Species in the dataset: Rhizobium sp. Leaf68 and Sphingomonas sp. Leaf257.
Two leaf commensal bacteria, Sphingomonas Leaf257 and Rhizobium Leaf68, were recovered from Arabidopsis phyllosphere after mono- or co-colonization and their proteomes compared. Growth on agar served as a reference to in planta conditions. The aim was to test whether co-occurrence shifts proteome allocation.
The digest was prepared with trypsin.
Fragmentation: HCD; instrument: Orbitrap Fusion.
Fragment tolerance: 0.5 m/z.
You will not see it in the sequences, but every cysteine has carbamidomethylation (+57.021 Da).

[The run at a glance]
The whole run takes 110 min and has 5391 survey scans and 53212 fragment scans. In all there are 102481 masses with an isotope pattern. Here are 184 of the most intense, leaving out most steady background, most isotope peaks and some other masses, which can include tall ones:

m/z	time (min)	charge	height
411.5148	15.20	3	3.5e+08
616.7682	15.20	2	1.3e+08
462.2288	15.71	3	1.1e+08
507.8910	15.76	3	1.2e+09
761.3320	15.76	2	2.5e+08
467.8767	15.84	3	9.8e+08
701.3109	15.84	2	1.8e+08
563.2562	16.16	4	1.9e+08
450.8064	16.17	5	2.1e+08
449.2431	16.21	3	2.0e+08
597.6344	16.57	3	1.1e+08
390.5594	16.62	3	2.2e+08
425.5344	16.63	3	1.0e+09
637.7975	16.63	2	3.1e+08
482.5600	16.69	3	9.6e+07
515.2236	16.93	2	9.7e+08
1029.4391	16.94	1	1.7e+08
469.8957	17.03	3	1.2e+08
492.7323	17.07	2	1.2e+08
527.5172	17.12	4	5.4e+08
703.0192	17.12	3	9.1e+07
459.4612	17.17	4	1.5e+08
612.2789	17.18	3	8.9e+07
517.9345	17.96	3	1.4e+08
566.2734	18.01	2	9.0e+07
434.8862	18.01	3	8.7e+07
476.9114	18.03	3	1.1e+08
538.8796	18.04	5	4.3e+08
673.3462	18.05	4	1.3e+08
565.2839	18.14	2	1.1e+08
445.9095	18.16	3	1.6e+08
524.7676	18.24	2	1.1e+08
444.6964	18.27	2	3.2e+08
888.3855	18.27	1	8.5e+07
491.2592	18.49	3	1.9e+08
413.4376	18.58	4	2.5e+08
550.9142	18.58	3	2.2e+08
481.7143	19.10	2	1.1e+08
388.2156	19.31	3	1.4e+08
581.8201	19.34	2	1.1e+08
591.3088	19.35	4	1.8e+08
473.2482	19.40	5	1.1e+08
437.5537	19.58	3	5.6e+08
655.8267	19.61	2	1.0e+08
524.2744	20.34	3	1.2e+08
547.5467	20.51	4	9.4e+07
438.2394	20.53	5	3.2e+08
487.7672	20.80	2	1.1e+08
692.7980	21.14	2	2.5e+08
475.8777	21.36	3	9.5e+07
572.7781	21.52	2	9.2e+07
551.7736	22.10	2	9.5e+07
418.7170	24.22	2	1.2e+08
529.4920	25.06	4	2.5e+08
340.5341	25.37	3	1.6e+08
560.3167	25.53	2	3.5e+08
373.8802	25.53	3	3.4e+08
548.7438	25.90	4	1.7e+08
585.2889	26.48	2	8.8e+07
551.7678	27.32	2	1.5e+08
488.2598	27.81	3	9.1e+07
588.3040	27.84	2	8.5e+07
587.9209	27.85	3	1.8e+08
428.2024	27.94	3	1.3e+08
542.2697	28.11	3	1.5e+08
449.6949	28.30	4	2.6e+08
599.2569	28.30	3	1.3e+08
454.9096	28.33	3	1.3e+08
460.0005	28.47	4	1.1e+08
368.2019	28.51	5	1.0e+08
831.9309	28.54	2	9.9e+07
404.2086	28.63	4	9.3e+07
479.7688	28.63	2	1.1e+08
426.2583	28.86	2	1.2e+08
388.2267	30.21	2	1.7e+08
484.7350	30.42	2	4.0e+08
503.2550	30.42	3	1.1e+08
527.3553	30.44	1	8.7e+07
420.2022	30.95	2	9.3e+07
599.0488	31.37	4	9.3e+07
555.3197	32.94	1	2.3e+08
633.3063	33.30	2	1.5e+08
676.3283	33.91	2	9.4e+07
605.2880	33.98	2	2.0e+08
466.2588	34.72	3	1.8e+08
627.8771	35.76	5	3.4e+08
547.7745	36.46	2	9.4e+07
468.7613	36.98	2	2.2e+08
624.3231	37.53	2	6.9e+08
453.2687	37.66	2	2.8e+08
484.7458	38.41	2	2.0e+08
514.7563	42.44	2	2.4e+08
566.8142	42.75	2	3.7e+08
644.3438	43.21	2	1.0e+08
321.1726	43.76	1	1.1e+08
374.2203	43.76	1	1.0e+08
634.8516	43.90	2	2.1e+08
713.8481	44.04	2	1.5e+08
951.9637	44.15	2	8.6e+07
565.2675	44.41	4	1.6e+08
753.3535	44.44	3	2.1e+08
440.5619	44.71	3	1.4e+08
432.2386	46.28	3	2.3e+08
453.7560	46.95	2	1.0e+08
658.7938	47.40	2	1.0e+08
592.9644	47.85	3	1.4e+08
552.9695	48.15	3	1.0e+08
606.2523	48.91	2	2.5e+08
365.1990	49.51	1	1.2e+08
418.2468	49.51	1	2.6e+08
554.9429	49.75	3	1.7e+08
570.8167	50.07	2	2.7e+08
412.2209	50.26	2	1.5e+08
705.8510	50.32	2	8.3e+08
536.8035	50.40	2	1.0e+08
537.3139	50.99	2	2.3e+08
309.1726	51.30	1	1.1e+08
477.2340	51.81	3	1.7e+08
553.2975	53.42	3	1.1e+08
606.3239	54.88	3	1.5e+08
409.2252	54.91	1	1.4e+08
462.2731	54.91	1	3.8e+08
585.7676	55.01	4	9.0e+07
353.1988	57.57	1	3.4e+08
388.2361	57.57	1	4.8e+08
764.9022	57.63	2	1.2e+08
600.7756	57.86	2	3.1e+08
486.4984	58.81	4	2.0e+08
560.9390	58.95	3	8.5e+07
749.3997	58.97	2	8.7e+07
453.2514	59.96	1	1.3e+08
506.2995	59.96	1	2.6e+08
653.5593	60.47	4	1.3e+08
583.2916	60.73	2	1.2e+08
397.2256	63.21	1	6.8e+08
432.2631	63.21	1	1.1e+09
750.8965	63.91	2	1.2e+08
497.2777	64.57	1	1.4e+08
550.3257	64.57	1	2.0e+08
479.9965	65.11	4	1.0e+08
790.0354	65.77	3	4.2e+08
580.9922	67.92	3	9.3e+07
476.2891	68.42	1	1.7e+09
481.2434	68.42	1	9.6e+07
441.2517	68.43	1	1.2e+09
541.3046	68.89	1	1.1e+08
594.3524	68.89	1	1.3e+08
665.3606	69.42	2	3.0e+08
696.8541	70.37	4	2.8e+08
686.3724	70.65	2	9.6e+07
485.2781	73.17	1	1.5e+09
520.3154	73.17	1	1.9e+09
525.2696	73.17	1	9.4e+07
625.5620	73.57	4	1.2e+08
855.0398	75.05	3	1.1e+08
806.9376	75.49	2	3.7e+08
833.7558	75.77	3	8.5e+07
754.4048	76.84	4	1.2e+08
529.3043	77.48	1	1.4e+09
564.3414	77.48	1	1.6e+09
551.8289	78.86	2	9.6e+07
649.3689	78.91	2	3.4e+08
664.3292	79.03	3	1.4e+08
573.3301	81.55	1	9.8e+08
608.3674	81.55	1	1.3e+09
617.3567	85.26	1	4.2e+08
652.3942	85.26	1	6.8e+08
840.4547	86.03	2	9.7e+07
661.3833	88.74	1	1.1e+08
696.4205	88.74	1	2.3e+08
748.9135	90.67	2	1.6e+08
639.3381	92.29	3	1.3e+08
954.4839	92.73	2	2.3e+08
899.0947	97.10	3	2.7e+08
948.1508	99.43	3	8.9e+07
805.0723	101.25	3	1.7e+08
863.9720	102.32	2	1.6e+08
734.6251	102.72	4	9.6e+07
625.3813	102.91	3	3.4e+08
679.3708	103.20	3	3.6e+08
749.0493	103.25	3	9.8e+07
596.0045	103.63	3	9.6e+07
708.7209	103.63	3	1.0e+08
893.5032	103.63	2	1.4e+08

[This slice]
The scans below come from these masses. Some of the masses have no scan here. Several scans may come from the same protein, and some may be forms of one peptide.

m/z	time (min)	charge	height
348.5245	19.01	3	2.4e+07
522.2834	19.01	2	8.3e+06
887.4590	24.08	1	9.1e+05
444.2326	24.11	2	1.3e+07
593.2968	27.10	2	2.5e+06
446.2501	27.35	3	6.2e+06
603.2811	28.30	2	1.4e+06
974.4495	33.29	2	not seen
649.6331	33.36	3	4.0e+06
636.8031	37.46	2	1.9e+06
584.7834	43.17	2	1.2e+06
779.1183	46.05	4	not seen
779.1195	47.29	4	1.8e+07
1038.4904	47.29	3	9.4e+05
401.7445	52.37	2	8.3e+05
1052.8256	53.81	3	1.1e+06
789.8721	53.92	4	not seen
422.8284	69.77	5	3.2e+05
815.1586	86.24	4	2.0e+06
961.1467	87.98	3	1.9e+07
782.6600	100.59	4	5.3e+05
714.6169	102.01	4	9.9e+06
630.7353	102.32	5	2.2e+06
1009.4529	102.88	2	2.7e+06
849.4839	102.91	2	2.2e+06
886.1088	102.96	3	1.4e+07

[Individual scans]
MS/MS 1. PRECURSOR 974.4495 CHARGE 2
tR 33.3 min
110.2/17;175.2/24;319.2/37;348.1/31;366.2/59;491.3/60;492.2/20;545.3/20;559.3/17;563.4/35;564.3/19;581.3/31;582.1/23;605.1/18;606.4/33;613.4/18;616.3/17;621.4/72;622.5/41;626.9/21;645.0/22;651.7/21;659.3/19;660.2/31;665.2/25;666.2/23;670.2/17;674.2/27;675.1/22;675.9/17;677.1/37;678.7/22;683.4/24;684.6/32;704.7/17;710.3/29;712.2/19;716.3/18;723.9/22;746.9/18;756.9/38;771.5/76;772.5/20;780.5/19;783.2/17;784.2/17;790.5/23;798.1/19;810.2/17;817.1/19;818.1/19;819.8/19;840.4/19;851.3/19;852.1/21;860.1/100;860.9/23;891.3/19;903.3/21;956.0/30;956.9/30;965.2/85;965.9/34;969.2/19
Peak annotations:
ion	m/z
y1 +R	175.2
y3 +GS	319.2
y5 +GD	491.3
y6 +D	606.4
y7 +A	677.1
y8 +L	790.5
y9 +T	891.3
y18++	860.1
b3 +EVH	366.2
b6 +GGT	581.3
y7-H2O	659.3
b6-H2O	563.4
precursor-H2O++	965.2
imm. H	110.2
y5 M+1	492.2
Peptide: EVHGGTPYGASTLADGDGSR via the M+1 peak (prob. 99%)

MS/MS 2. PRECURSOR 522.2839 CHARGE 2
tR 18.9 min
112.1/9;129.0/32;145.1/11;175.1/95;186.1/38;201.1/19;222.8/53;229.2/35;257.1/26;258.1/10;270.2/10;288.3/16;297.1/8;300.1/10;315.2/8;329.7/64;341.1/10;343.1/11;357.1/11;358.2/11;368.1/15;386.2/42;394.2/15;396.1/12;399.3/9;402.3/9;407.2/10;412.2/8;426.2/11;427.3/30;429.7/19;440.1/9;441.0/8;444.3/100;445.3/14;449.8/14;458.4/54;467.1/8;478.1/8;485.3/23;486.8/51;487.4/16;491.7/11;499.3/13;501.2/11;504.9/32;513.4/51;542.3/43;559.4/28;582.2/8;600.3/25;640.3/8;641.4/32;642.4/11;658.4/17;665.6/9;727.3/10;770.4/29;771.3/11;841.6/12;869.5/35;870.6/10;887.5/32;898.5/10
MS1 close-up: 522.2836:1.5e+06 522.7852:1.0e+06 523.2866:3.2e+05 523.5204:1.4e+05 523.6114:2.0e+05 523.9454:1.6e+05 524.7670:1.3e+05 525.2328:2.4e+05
Peak annotations:
ion	m/z
y1 +R	175.1
y3 +IR	444.3
y4 +D	559.4
y5 +V	658.4
y5++	329.7
y7++ +AE	429.7
y8++ +G	458.4
y9++ +G	486.8
b2 +AG	129.0
b3 +G	186.1
b4 +A	257.1
b5 +E	386.2
b6 +V	485.3
b7 +D	600.3
b9 +IR	869.5
y3-H2O	426.2
y3-NH3	427.3
y4-NH3	542.3
y5-H2O	640.3
y6-NH3	770.4
b5-H2O	368.1
b6-H2O	467.1
b7-H2O	582.2
a4	229.2
precursor-H2O++	513.4
y3 M+1	445.3
y6-NH3 M+1	771.3
b9 M+1	870.6
Peptide: AGGAEVDIRR (prob. 99%)

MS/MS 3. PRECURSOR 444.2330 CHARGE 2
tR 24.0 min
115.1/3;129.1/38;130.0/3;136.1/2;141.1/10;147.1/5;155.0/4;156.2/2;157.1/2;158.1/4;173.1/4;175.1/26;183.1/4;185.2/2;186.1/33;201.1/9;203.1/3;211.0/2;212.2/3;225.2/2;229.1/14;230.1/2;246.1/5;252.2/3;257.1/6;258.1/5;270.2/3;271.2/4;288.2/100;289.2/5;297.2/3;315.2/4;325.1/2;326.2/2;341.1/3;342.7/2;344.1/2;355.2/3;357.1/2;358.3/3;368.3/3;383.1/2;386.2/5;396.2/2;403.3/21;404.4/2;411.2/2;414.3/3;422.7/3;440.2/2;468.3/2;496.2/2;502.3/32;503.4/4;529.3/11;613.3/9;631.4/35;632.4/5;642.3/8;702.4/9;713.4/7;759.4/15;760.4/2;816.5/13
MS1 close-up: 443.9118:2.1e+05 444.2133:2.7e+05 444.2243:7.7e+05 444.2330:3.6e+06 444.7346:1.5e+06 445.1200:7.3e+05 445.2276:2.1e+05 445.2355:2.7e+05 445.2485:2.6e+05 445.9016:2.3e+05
Relative to scan 2, the neutral mass is about 156.10 Da lighter. Shared peaks include scan 2's b2, b3, b4 and y1. Shifted by that mass: scan 2's b9 to 713.4 (b8 here), y3 to 288.2 (y2 here), y4 to 403.3 (y3 here), y5 to 502.3 (y4 here).
Peak annotations:
ion	m/z
y1 +R	175.1
y2 +I	288.2
y3 +D	403.3
y4 +V	502.3
y5 +E	631.4
y6 +A	702.4
y7 +G	759.4
y8 +G	816.5
b2 +AG	129.1
b3 +G	186.1
b4 +A	257.1
b8	713.4
y1-H2O	157.1
y2-H2O	270.2
y2-NH3	271.2
y5-H2O	613.3
b5-H2O	368.3
a4	229.1
y3 M+1	404.4
y4 M+1	503.4
y5 M+1	632.4
y7 M+1	760.4
Peptide: AGGAEVDIR (prob. 99%)

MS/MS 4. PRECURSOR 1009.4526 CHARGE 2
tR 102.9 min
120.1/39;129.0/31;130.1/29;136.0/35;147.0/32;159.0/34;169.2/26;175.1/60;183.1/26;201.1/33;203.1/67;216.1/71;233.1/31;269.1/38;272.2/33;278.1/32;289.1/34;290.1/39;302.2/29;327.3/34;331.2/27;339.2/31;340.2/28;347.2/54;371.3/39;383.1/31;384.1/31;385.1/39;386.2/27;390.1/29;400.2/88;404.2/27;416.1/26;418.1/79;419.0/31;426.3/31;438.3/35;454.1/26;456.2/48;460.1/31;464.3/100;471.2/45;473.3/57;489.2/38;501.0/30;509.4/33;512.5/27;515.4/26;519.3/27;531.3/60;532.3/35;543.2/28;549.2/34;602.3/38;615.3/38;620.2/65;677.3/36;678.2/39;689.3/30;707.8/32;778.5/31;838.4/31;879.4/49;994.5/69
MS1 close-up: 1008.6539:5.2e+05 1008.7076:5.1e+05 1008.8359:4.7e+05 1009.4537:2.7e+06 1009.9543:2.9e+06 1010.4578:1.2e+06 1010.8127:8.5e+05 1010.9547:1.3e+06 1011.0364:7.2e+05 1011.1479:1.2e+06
Peak annotations:
ion	m/z
y1 +K	147.0
y2 +M	278.1
y3 +W	464.3
y6 +GGV	677.3
y7 +T	778.5
y8 +T	879.4
y9 +D	994.5
b2 +MA	203.1
b3 +S	290.1
b4 +Q	418.1
b5 +M	549.2
b8 +AAF	838.4
a2	175.1
a4	390.1
b6-H2O or y5-H2O	602.3
b6 or y5	620.2
imm. F	120.1
imm. W	159.0
b4 M+1	419.0
Peptide: MASQMAAFWDTTGGVWMK (prob. 99%)

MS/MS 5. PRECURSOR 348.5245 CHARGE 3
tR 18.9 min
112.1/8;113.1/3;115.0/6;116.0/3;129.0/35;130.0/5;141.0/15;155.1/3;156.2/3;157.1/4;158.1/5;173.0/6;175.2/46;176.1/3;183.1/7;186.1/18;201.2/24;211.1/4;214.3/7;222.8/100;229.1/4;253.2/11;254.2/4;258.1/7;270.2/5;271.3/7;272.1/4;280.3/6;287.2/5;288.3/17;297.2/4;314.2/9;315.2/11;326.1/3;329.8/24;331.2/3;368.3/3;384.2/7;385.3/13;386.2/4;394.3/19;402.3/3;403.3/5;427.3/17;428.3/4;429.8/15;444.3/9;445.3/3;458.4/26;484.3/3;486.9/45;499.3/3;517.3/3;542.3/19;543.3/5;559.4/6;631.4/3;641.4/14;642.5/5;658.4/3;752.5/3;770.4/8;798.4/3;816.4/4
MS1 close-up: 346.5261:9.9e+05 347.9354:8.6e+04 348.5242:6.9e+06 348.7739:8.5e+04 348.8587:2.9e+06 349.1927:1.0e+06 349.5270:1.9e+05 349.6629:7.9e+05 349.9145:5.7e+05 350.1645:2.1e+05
The same neutral mass as scan 2, at another charge and at about the same time. The peaks in common include that scan's y1, y3, y4, y5, y5++, y7++, y8++ and y9++.
Peak annotations:
ion	m/z
y1 +R	175.2
y2 +R	331.2
y3 +I	444.3
y3++	222.8
y4 +D	559.4
y5 +V	658.4
y5++	329.8
y6++ +E	394.3
y7++ +A	429.8
y8++ +G	458.4
y9++ +G	486.9
b2 +AG	129.0
b3 +G	186.1
y2-NH3	314.2
y3-NH3	427.3
y4-NH3	542.3
y5-NH3	641.4
y6-H2O++	385.3
y3-NH3 M+1	428.3
y3 M+1	445.3
y4-NH3 M+1	543.3
y5-NH3 M+1	642.5
Peptide: AGGAEVDIRR (prob. 99%)

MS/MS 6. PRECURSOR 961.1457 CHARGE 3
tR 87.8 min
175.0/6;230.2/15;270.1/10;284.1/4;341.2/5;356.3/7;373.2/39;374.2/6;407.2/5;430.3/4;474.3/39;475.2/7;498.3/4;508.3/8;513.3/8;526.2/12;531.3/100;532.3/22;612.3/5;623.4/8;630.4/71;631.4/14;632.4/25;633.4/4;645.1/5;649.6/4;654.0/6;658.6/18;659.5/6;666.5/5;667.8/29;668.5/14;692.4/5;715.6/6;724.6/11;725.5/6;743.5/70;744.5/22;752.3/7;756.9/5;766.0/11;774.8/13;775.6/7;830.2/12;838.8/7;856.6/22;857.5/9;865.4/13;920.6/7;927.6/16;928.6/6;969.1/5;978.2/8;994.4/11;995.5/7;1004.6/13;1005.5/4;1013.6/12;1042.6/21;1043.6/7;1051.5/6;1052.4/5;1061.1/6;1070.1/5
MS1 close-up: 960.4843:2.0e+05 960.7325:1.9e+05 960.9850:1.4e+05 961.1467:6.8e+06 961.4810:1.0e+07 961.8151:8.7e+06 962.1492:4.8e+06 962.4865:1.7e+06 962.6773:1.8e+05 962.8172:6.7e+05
Peak annotations: -
Peptide: unidentified

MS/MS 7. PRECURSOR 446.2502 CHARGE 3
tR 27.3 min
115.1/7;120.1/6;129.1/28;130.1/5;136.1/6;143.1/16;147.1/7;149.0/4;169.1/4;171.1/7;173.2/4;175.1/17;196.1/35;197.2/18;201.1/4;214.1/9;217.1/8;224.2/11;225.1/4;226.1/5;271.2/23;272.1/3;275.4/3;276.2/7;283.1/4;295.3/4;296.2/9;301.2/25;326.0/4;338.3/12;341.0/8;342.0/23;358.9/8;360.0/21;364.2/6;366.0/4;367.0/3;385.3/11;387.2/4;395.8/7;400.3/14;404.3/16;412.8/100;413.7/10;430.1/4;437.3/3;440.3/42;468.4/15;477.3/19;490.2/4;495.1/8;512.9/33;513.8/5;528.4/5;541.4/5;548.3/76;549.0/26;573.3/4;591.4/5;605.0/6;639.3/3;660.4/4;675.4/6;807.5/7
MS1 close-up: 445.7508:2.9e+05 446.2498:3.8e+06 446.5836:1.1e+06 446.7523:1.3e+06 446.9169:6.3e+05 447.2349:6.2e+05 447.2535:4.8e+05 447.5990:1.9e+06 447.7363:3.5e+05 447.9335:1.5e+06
Peak annotations:
ion	m/z
y1 +R	175.1
y3 +PL	385.3
y4 +R	541.4
y6++ +AD	364.2
y7++ +P	412.8
y9++ +AE	512.9
y10++ +A	548.3
y11++ +I	605.0
b7++	341.0
b2-H2O	224.2
b3-NH3	296.2
b5-H2O	495.1
a2	214.1
y4++ or y2-NH3	271.2
precursor-H2O+++	440.3
Peptide: QIAAEPADRPLR (prob. 99%)

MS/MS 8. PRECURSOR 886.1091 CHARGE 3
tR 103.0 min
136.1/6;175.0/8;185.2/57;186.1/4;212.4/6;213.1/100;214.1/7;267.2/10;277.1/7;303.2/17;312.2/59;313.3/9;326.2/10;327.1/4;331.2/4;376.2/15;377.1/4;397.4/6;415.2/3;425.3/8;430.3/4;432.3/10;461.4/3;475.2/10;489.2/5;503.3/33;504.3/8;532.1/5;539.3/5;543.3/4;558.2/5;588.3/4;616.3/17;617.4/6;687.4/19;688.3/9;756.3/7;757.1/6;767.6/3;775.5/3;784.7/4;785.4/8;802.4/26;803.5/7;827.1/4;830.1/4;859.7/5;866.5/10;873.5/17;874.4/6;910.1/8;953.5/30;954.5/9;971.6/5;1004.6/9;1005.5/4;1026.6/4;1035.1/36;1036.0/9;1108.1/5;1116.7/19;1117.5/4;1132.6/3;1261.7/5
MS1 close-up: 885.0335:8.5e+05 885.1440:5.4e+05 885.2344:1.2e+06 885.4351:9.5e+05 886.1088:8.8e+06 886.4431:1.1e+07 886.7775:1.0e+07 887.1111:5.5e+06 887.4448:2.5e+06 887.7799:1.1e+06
Peak annotations:
ion	m/z
y1 +R	175.0
y3 +GA	303.2
y4 +E	432.3
y5 +A	503.3
y6 +I	616.3
y7 +A	687.4
y8 +D	802.4
y9 +A	873.5
y10 +M	1004.6
y11 +Q	1132.6
y12 +E	1261.7
y14++ +HI	756.3
y16++ +YG	866.5
y17++ +S	910.1
y18++ +S	953.5
y19++ +Y	1035.1
y20++ +Y	1116.7
b2 +VL	213.1
b3 +V	312.2
b4 +L	425.3
b5 +Y	588.3
b6++ +Y	376.2
b14++	827.1
y4-NH3	415.2
a2	185.2
imm. Y	136.1
y5 M+1	504.3
y6 M+1	617.4
y7 M+1	688.3
y8 M+1	803.5
y9 M+1	874.4
y10 M+1	1005.5
Peptide: VLVLYYSSYGHIEQMADAIAEGAR (prob. 99%)

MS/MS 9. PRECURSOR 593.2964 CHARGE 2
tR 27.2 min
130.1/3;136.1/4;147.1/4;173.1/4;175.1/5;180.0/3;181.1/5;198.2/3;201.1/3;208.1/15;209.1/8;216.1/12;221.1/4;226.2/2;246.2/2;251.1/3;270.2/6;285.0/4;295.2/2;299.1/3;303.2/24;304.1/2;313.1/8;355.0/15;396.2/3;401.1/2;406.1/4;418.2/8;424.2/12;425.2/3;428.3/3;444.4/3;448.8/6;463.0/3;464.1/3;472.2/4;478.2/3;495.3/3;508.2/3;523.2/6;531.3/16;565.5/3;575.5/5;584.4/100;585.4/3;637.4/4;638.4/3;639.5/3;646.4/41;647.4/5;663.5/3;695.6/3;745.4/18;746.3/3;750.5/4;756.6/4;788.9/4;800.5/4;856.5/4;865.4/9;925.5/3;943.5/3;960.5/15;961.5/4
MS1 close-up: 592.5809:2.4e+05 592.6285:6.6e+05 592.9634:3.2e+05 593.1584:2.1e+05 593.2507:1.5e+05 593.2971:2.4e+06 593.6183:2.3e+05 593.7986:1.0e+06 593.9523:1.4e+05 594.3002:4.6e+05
Peak annotations:
ion	m/z
y1 +R	175.1
y2 +A	246.2
y3 +G	303.2
y4 +D	418.2
y5 +L	531.3
y6 +D	646.4
y7 +V	745.4
y9 +SQ	960.5
b2 +QP	226.2
y4-NH3	401.1
y8-NH3	856.5
y9-NH3	943.5
b2-H2O	208.1
b3-H2O	295.2
b4-NH3	424.2
b5-NH3	523.2
b6-H2O	637.4
b8-H2O	865.4
a2	198.2
precursor-H2O++	584.4
b4-NH3 M+1	425.2
y6 M+1	647.4
y7 M+1	746.3
y9 M+1	961.5
Peptide: QPSQVDLDGAR (prob. 99%)

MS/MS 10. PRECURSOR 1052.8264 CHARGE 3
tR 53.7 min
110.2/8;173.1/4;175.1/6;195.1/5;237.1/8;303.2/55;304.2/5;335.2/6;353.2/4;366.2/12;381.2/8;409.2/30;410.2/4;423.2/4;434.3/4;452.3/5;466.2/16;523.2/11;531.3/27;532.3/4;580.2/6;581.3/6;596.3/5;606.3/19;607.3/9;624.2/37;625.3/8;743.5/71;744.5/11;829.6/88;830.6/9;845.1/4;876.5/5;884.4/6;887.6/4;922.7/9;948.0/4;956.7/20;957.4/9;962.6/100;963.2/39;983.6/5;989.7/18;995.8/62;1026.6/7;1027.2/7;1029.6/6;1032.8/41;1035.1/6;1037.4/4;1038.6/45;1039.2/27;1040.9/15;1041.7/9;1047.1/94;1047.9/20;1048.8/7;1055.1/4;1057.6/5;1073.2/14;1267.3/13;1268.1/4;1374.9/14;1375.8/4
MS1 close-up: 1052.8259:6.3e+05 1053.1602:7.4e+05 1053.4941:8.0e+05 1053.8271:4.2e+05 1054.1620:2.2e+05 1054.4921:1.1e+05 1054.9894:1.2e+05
Compared with scan 9, the neutral mass is about 1970.88 Da heavier. Recurring here: that scan's y1, y3 and y5.
Peak annotations:
ion	m/z
y1 +R	175.1
y3 +GA	303.2
y5 +LD	531.3
y10	1057.6
y14++	743.5
y16++ +GD	829.6
y18++ +AD	922.7
y20++ +TL	1029.6
y21++ +S	1073.2
y25++	1267.3
y25+++	845.1
y28++ +GGT	1374.9
y29+++ +H	962.6
y30+++ +V	995.8
b1 +[Carbamyl]-E	173.1
b3 +VH	409.2
b4 +G	466.2
b5 +G	523.2
b6 +T	624.2
b8 +PY	884.4
b6-H2O	606.3
b21-H2O++	1041.7
a3	381.2
a6	596.3
precursor-H2O+++	1047.1
imm. H	110.2
b3 M+1	410.2
y5 M+1	532.3
b6-H2O M+1	607.3
b6 M+1	625.3
Peptide: [Carbamyl]-EVHGGTPYGASTLADGDGSRQPSQVDLDGAR (prob. 75%)

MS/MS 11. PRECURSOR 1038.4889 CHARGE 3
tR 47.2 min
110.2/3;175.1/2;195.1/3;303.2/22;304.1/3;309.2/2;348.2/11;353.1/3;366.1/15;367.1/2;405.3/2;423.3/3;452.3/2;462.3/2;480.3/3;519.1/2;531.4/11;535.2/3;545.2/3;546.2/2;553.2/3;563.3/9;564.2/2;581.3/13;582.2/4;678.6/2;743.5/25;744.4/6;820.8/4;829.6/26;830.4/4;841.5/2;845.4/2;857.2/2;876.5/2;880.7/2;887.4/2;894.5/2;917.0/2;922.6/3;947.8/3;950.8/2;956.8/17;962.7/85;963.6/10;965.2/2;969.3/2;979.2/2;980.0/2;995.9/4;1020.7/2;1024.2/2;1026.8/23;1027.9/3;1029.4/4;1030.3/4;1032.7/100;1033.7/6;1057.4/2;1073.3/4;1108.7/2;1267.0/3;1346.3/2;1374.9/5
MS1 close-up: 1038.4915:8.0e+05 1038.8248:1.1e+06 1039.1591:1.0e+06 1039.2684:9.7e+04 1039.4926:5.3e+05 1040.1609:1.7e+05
Compared with scan 9, the neutral mass is about 1927.87 Da heavier. Shared peaks include scan 9's y1, y3 and y5.
Peak annotations:
ion	m/z
y1 +R	175.1
y3 +GA	303.2
y5 +LD	531.4
y10	1057.4
y14++	743.5
y16++ +GD	829.6
y18++ +AD	922.6
y19++ +L	979.2
y21++ +ST	1073.3
y22++ +A	1108.7
y25++ +PYG	1267.0
y27++ +GT	1346.3
y28++ +G	1374.9
y29+++ +H	962.7
b3 +EVH	366.1
b4 +G	423.3
b5 +G	480.3
b6 +T	581.3
b8 +PY	841.5
b10 +GA	969.3
b20++	965.2
b3-H2O	348.2
b4-H2O	405.3
b5-H2O	462.3
b6-H2O	563.3
precursor-H2O+++	1032.7
imm. H	110.2
b3 M+1	367.1
b6-H2O M+1	564.2
b6 M+1	582.2
Peptide: EVHGGTPYGASTLADGDGSRQPSQVDLDGAR (prob. 99%)

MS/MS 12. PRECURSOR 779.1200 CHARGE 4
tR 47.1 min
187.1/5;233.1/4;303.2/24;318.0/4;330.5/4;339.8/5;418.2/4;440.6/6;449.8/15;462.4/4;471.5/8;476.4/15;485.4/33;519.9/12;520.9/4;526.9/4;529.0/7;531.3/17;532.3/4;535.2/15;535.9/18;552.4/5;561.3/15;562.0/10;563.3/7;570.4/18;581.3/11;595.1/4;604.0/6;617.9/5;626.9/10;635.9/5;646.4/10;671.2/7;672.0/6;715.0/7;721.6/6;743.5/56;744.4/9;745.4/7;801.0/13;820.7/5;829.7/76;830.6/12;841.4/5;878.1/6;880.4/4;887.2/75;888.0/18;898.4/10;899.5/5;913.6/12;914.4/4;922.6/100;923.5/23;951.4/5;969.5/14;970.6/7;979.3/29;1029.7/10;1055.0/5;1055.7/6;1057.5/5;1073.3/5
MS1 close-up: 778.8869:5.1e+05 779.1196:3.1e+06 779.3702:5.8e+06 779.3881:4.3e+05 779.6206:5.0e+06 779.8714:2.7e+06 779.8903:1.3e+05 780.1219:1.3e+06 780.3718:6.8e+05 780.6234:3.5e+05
Same neutral mass as scan 11, in a different charge state and at about the same time. Shared peaks include that scan's y3, y5, y10, y14++, y16++, y18++, y19++ and y21++.
Peak annotations:
ion	m/z
y3 +GAR	303.2
y4 +D	418.2
y5 +L	531.3
y6 +D	646.4
y10	1057.5
y14++	743.5
y15++ +D	801.0
y16++ +G	829.7
y18++ +AD	922.6
y19++ +L	979.3
y20++ +T	1029.7
y21++ +S	1073.3
b6	581.3
b7++ +P	339.8
b8 +Y	841.4
b9 +G	898.4
b9++	449.8
b10 +A	969.5
b10++	485.4
b13++ +STL	635.9
y18-H2O++	913.6
b6-H2O	563.3
b9-H2O	880.4
b10-H2O	951.4
y17++ or b19++	887.2
y5 M+1	532.3
b9 M+1	899.5
b10 M+1	970.6
Peptide: EVHGGTPYGASTLADGDGSRQPSQVDLDGAR (prob. 99%)

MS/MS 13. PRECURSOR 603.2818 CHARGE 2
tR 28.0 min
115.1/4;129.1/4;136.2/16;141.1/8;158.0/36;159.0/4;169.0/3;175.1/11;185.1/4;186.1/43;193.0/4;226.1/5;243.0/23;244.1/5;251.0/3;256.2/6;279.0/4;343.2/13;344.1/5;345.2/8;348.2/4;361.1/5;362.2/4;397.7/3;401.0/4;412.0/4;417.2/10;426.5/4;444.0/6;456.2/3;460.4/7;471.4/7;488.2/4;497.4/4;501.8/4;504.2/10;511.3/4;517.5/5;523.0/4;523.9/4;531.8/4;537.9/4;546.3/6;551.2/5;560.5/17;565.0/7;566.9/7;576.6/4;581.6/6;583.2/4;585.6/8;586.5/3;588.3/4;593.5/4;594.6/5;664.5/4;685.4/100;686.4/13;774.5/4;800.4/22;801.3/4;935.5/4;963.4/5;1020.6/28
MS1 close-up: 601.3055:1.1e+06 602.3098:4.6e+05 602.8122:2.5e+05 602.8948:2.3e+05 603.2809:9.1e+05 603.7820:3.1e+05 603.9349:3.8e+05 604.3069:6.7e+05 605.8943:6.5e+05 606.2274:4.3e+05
Peak annotations:
ion	m/z
y1 +R	175.1
y3 +AV	345.2
y4 +D	460.4
y5 +Q	588.3
y6 +P	685.4
y6++	343.2
y7 +D	800.4
y8 +Y	963.4
y9 +G	1020.6
y10++ +A	546.3
b2 +NA	186.1
b3 +G	243.0
y2-H2O	256.2
b2-NH3	169.0
b3-NH3	226.1
b5-NH3	504.2
a2	158.0
imm. Y	136.2
y6 M+1	686.4
y7 M+1	801.3
Peptide: NAGYDPQDAVR (prob. 99%)

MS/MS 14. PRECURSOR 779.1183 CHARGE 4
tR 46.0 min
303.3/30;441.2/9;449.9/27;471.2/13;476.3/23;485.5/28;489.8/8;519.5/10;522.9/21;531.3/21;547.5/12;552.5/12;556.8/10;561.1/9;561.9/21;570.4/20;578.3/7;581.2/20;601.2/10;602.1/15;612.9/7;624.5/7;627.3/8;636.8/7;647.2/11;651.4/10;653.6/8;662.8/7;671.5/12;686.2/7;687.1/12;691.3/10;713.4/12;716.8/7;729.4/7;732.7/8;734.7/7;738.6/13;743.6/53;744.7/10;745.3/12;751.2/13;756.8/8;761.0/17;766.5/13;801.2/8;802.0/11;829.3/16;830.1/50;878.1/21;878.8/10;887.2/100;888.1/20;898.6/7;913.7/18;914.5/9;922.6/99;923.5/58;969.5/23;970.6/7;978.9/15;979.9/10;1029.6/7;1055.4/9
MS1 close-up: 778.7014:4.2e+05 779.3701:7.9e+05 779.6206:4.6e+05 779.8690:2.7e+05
The same neutral mass as scan 11, in a different charge state. Shared peaks include that scan's b6, b10, y3, y5, y14++, y16++, y18++ and y19++.
Peak annotations:
ion	m/z
y3 +GAR	303.3
y5 +LD	531.3
y7 +VD	745.3
y14++	743.6
y15++ +D	801.2
y16++ +G	829.3
y18++ +AD	922.6
y19++ +L	978.9
b6	581.2
b9 +PYG	898.6
b9++	449.9
b10 +A	969.5
b10++	485.5
b14++ or y12++	671.5
b19-H2O++ or y17-H2O++	878.1
y17++ or b19++	887.2
b10 M+1	970.6
Peptide: EVHGGTPYGASTLADGDGSRQPSQVDLDGAR (prob. 99%)

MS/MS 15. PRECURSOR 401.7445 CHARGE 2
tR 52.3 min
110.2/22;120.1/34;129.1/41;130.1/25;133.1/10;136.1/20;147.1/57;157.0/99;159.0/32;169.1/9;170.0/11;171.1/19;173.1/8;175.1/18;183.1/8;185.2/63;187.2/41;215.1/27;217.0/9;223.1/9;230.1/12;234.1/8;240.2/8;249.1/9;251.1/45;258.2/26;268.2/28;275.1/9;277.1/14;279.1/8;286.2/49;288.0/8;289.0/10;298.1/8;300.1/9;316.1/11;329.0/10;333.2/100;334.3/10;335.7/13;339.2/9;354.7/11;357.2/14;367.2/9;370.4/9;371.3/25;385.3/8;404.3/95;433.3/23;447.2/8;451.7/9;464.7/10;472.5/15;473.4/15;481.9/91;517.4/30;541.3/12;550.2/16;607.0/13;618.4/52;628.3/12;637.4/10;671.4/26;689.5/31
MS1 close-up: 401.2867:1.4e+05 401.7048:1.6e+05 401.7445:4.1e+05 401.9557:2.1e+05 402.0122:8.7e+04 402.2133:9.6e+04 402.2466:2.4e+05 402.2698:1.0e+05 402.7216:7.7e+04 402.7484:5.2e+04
Peak annotations:
ion	m/z
y1 +K	147.1
y2 +W	333.2
y3 +A	404.3
y4 +I	517.4
y5 +T	618.4
y6 +A	689.5
b2 +LA	185.2
b3 +T	286.2
y1-H2O	129.1
y6-H2O	671.4
b3-H2O	268.2
a2	157.0
a3	258.2
imm. W	159.0
Peptide: LATIAWK (prob. 95%)

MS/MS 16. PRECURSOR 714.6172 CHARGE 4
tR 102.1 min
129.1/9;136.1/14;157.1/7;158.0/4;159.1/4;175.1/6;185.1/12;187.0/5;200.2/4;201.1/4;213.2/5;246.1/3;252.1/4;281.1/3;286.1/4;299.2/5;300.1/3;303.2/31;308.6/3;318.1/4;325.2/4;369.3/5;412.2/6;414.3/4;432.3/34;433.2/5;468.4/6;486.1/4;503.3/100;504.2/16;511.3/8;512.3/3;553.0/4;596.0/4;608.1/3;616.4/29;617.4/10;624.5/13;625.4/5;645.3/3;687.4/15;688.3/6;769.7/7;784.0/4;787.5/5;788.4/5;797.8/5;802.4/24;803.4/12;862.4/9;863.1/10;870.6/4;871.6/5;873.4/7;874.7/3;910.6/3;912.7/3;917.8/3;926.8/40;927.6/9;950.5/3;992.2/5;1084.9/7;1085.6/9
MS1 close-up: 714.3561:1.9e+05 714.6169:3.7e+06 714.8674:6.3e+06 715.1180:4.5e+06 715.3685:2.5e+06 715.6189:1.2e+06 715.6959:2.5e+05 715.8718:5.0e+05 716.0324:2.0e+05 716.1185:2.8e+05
Compared with scan 8, the neutral mass is about 199.13 Da heavier. Shared peaks include scan 8's y1, y3, y4, y5, y6, y7, y8 and y9. Moved by the same mass, divided by the ion's charge: that scan's b2 to 412.2 (b4 here), b3 to 511.3 (b5 here), b4 to 624.5 (b6 here), b5 to 787.5 (b7 here), b14++ to 926.8 (b16++ here).
Peak annotations:
ion	m/z
y1 +R	175.1
y2 +A	246.1
y3 +G	303.2
y4 +E	432.3
y5 +A	503.3
y5++	252.1
y6 +I	616.4
y6++	308.6
y7 +A	687.4
y8 +D	802.4
y9 +A	873.4
b2 +AK	200.2
b3 +V	299.2
b4 +L	412.2
b5 +V	511.3
b6 +L	624.5
b7 +Y	787.5
b15++	862.4
b16++ +Q	926.8
b17++ +M	992.2
y1-H2O	157.1
y4-H2O	414.3
imm. Y	136.1
y4 M+1	433.2
y5 M+1	504.2
b5 M+1	512.3
y6 M+1	617.4
b6 M+1	625.4
y7 M+1	688.3
y8 M+1	803.4
Peptide: AKVLVLYYSSYGHIEQMADAIAEGAR (prob. 99%)

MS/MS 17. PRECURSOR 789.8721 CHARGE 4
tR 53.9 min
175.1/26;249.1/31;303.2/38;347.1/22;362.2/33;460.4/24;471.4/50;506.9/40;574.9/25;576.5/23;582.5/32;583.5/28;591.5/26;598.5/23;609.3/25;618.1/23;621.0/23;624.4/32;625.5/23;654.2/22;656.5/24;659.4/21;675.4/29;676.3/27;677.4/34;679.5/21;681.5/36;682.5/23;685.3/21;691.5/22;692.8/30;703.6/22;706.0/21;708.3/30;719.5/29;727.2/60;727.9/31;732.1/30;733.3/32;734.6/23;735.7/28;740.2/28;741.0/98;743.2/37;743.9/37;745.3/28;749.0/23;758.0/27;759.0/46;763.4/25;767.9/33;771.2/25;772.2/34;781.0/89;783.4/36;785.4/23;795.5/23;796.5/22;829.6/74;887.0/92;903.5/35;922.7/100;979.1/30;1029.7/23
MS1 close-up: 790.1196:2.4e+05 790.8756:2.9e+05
Peak annotations: -
Peptide: no reliable match

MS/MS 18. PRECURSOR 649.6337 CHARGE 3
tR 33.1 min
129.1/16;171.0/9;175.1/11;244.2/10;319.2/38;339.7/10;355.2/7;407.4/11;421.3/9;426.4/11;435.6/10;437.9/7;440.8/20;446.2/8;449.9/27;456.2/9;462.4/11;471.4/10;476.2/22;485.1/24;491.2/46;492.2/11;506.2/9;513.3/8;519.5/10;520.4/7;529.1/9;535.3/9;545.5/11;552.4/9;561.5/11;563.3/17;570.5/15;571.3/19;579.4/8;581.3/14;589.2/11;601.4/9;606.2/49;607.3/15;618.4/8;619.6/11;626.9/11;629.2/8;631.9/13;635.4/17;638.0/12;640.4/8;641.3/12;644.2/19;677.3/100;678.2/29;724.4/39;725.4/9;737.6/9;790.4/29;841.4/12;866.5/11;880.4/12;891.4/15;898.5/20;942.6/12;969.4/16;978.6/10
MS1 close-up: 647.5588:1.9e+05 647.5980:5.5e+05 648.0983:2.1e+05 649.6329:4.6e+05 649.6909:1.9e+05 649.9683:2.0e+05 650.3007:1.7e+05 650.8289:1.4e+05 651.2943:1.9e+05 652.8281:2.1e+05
Against scan 14, this peptide measures about 1166.56 Da lighter. Recurring here: that scan's b6, b9, b9++ and b10.
Peak annotations:
ion	m/z
y1 +R	175.1
y3 +GS	319.2
y5 +GD	491.2
y6 +D	606.2
y7 +A	677.3
y8 +L	790.4
y9 +T	891.4
y9++	446.2
y10 +S	978.6
y13++ +YGA	635.4
b6	581.3
b8 +PY	841.4
b8++	421.3
b9 +G	898.5
b9++	449.9
b10 +A	969.4
b12++ +ST	579.4
b6-H2O	563.3
b9-H2O	880.4
b12-H2O++	570.5
y5 M+1	492.2
y6 M+1	607.3
y7 M+1	678.2
Peptide: EVHGGTPYGASTLADGDGSR (prob. 99%)

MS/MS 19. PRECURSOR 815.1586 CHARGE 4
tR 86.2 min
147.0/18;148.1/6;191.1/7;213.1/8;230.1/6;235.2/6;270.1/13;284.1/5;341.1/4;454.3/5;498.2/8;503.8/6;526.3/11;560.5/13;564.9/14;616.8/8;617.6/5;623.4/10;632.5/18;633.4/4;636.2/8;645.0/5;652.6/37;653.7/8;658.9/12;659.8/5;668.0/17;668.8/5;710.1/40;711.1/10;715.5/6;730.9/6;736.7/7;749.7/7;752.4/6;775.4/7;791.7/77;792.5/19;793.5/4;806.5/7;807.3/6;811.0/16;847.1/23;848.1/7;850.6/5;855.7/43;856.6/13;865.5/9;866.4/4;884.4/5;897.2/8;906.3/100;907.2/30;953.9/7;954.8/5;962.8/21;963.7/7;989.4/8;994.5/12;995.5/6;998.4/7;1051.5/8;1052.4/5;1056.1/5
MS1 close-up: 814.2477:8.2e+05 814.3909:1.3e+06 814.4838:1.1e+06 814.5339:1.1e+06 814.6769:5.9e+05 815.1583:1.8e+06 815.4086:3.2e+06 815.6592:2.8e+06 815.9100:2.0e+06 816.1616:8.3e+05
Peak annotations: -
Peptide: no confident match

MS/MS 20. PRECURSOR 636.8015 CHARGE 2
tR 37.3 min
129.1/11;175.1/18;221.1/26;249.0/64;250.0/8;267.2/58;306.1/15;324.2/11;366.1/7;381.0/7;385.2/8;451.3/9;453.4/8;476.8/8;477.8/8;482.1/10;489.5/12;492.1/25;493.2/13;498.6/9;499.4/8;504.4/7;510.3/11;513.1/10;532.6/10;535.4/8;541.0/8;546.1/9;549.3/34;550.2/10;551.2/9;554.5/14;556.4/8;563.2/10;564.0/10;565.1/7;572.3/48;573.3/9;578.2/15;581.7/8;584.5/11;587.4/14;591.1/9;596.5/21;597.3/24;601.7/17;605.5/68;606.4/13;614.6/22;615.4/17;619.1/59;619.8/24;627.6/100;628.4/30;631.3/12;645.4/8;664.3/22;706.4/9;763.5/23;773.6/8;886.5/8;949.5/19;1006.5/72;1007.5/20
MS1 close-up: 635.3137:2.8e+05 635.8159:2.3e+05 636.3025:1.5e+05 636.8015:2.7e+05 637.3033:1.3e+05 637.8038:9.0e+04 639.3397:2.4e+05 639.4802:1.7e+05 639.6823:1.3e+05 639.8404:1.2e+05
Peak annotations:
ion	m/z
y1 +R	175.1
y5	549.3
y6 +D	664.3
y7 +V	763.5
y9 +GE	949.5
y10 +G	1006.5
y11++ +H	572.3
b2 +EH	267.2
b3 +G	324.2
b4 +G	381.0
b5 +E	510.3
b2-H2O	249.0
b3-H2O	306.1
b7-H2O	706.4
precursor-H2O++	627.6
y5 M+1	550.2
y10 M+1	1007.5
Peptide: EHGGEVDGGIFR (prob. 99%)

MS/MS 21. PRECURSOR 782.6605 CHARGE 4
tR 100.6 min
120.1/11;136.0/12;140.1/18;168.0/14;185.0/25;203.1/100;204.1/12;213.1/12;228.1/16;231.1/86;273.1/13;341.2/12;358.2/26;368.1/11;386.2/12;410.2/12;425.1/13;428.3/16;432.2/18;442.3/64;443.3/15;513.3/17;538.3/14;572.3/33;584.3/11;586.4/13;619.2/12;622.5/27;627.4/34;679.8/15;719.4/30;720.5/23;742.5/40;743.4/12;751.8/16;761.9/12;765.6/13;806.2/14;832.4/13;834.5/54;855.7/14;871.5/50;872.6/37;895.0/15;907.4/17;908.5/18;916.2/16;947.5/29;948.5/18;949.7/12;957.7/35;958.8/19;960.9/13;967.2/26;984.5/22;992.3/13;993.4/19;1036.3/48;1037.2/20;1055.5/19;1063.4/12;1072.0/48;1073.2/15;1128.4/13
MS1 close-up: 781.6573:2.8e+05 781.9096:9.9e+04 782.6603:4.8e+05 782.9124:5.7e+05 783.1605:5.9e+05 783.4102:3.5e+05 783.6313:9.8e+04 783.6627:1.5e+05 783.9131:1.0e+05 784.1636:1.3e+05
Peak annotations:
ion	m/z
y4	442.3
y5 +A	513.3
y6 +N	627.4
y7 +D	742.5
y8 +E	871.5
y9 +L	984.5
y10 +A	1055.5
y21++	1036.3
y22++ +A	1072.0
b2 +TE	231.1
b17++	761.9
b27+++	834.5
b2-H2O	213.1
a2	203.1
y4 M+1	443.3
y7 M+1	743.4
Peptide: TESGAGLGLSLASAVAHLHGGSVALEDNAPGLR (prob. 99%)

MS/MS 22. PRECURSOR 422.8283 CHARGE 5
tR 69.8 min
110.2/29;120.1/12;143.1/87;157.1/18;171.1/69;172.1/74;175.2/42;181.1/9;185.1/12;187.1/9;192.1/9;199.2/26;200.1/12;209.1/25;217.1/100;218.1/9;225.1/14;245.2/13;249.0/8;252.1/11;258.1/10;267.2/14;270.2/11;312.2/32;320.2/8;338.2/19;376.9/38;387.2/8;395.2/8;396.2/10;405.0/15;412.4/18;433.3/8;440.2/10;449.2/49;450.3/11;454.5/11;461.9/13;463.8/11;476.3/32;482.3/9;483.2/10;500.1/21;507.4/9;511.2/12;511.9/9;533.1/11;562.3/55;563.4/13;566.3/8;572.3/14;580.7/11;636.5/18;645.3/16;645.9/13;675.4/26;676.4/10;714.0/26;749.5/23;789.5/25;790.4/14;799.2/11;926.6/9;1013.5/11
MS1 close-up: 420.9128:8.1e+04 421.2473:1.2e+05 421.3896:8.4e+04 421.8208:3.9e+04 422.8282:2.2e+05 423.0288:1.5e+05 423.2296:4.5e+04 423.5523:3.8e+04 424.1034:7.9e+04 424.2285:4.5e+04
Peak annotations:
ion	m/z
y1 +R	175.2
y2 +H	312.2
y3 +H	449.2
y3++	225.1
y4 +L	562.3
y5 +I	675.4
y5++	338.2
y6 +N	789.5
y6++	395.2
y7 +H	926.6
y7++	463.8
y8 +S	1013.5
y8++	507.4
y10++ +EF	645.3
y11++ +H	714.0
y12++ +A	749.5
y13++ +V	799.2
y14+++ +V	566.3
b2 +MI	245.2
a2	217.1
a4	387.2
imm. H	110.2
imm. F	120.1
y3 M+1	450.3
y4 M+1	563.4
y5 M+1	676.4
y6 M+1	790.4
Peptide: MIAVVVAHEFSHNILHHR (prob. 99%)

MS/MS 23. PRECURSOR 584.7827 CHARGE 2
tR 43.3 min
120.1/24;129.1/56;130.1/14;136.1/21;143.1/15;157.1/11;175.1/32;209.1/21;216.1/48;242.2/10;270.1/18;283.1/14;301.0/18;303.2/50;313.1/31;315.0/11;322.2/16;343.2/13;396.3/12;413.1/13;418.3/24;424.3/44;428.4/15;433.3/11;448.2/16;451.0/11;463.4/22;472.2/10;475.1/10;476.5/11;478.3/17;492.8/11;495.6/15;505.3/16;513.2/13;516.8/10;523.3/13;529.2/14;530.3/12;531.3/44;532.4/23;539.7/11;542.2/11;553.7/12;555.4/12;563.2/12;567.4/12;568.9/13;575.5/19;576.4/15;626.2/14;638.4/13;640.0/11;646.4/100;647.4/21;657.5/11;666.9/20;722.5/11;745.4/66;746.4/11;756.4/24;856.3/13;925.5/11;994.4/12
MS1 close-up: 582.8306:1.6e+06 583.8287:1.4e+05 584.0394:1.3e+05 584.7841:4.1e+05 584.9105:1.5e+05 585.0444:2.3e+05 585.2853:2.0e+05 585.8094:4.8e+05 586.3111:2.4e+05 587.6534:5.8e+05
Relative to scan 9, the neutral mass is about 17.03 Da lighter. The peaks in common include scan 9's y1, y3, y4, y5, y6 and y7. Shifted by that mass: scan 9's b2 to 209.1.
Peak annotations:
ion	m/z
y1 +R	175.1
y3 +GA	303.2
y4 +D	418.3
y5 +L	531.3
y6 +D	646.4
y7 +V	745.4
b2 +[Gln->pyro-Glu]-QP	209.1
b4 +SQ	424.3
b5 +V	523.3
b10	994.4
y1-H2O	157.1
b5-H2O	505.3
a4	396.3
y6 M+1	647.4
y7 M+1	746.4
Peptide: [Gln->pyro-Glu]-QPSQVDLDGAR (prob. 99%)

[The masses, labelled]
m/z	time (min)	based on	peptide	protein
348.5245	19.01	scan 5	AGGAEVDIRR	wrbA
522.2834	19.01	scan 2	AGGAEVDIRR	wrbA
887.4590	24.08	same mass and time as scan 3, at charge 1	AGGAEVDIR	wrbA
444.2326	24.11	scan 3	AGGAEVDIR	wrbA
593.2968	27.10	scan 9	QPSQVDLDGAR	wrbA
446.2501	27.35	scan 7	QIAAEPADRPLR	M48 family metallopeptidase (A0ABU5LPZ1)
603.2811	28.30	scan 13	NAGYDPQDAVR	M48 family metallopeptidase (A0ABU5LPZ1)
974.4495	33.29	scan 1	EVHGGTPYGASTLADGDGSR via the M+1 peak	wrbA
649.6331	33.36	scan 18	EVHGGTPYGASTLADGDGSR	wrbA
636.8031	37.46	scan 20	EHGGEVDGGIFR	M48 family metallopeptidase (A0ABU5LPZ1)
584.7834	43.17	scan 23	[Gln->pyro-Glu]-QPSQVDLDGAR	wrbA
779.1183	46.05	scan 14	EVHGGTPYGASTLADGDGSRQPSQVDLDGAR	wrbA
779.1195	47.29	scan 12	EVHGGTPYGASTLADGDGSRQPSQVDLDGAR	wrbA
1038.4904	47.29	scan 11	EVHGGTPYGASTLADGDGSRQPSQVDLDGAR	wrbA
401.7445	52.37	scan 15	LATIAWK	M48 family metallopeptidase (A0ABU5LPZ1)
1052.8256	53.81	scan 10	[Carbamyl]-EVHGGTPYGASTLADGDGSRQPSQVDLDGAR (uncertain)	wrbA, if the peptide is right
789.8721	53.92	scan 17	not assigned	-
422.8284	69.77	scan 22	MIAVVVAHEFSHNILHHR	M48 family metallopeptidase (A0ABU5LPZ1)
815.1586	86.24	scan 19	not assigned	-
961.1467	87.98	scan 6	not assigned	-
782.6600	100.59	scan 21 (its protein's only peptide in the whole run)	TESGAGLGLSLASAVAHLHGGSVALEDNAPGLR	histidine kinase (A0ABU5LRK5) (rests on one peptide)
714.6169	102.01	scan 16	AKVLVLYYSSYGHIEQMADAIAEGAR	wrbA
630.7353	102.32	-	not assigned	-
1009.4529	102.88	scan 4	MASQMAAFWDTTGGVWMK	a variant or close relative of wrbA
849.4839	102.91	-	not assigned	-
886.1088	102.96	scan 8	VLVLYYSSYGHIEQMADAIAEGAR	wrbA

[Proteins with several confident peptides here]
- Scans 1, 2, 3, 4, 5, 8, 9, 11, 12, 14, 16, 18 and 23: 8 peptides of NAD(P)H dehydrogenase (quinone) (wrbA, A0ABU5LTP4, Sphingomonas sanguinis) or of its close relatives. Scan 10 may belong here too.
- Scans 7, 13, 15, 20 and 22: 5 peptides of M48 family metallopeptidase (N4G62_07065, A0ABU5LPZ1, Sphingomonas sanguinis). These scans cover residues 52-58, 153-164, 219-236, 276-286 and 290-301 of its 343 residues.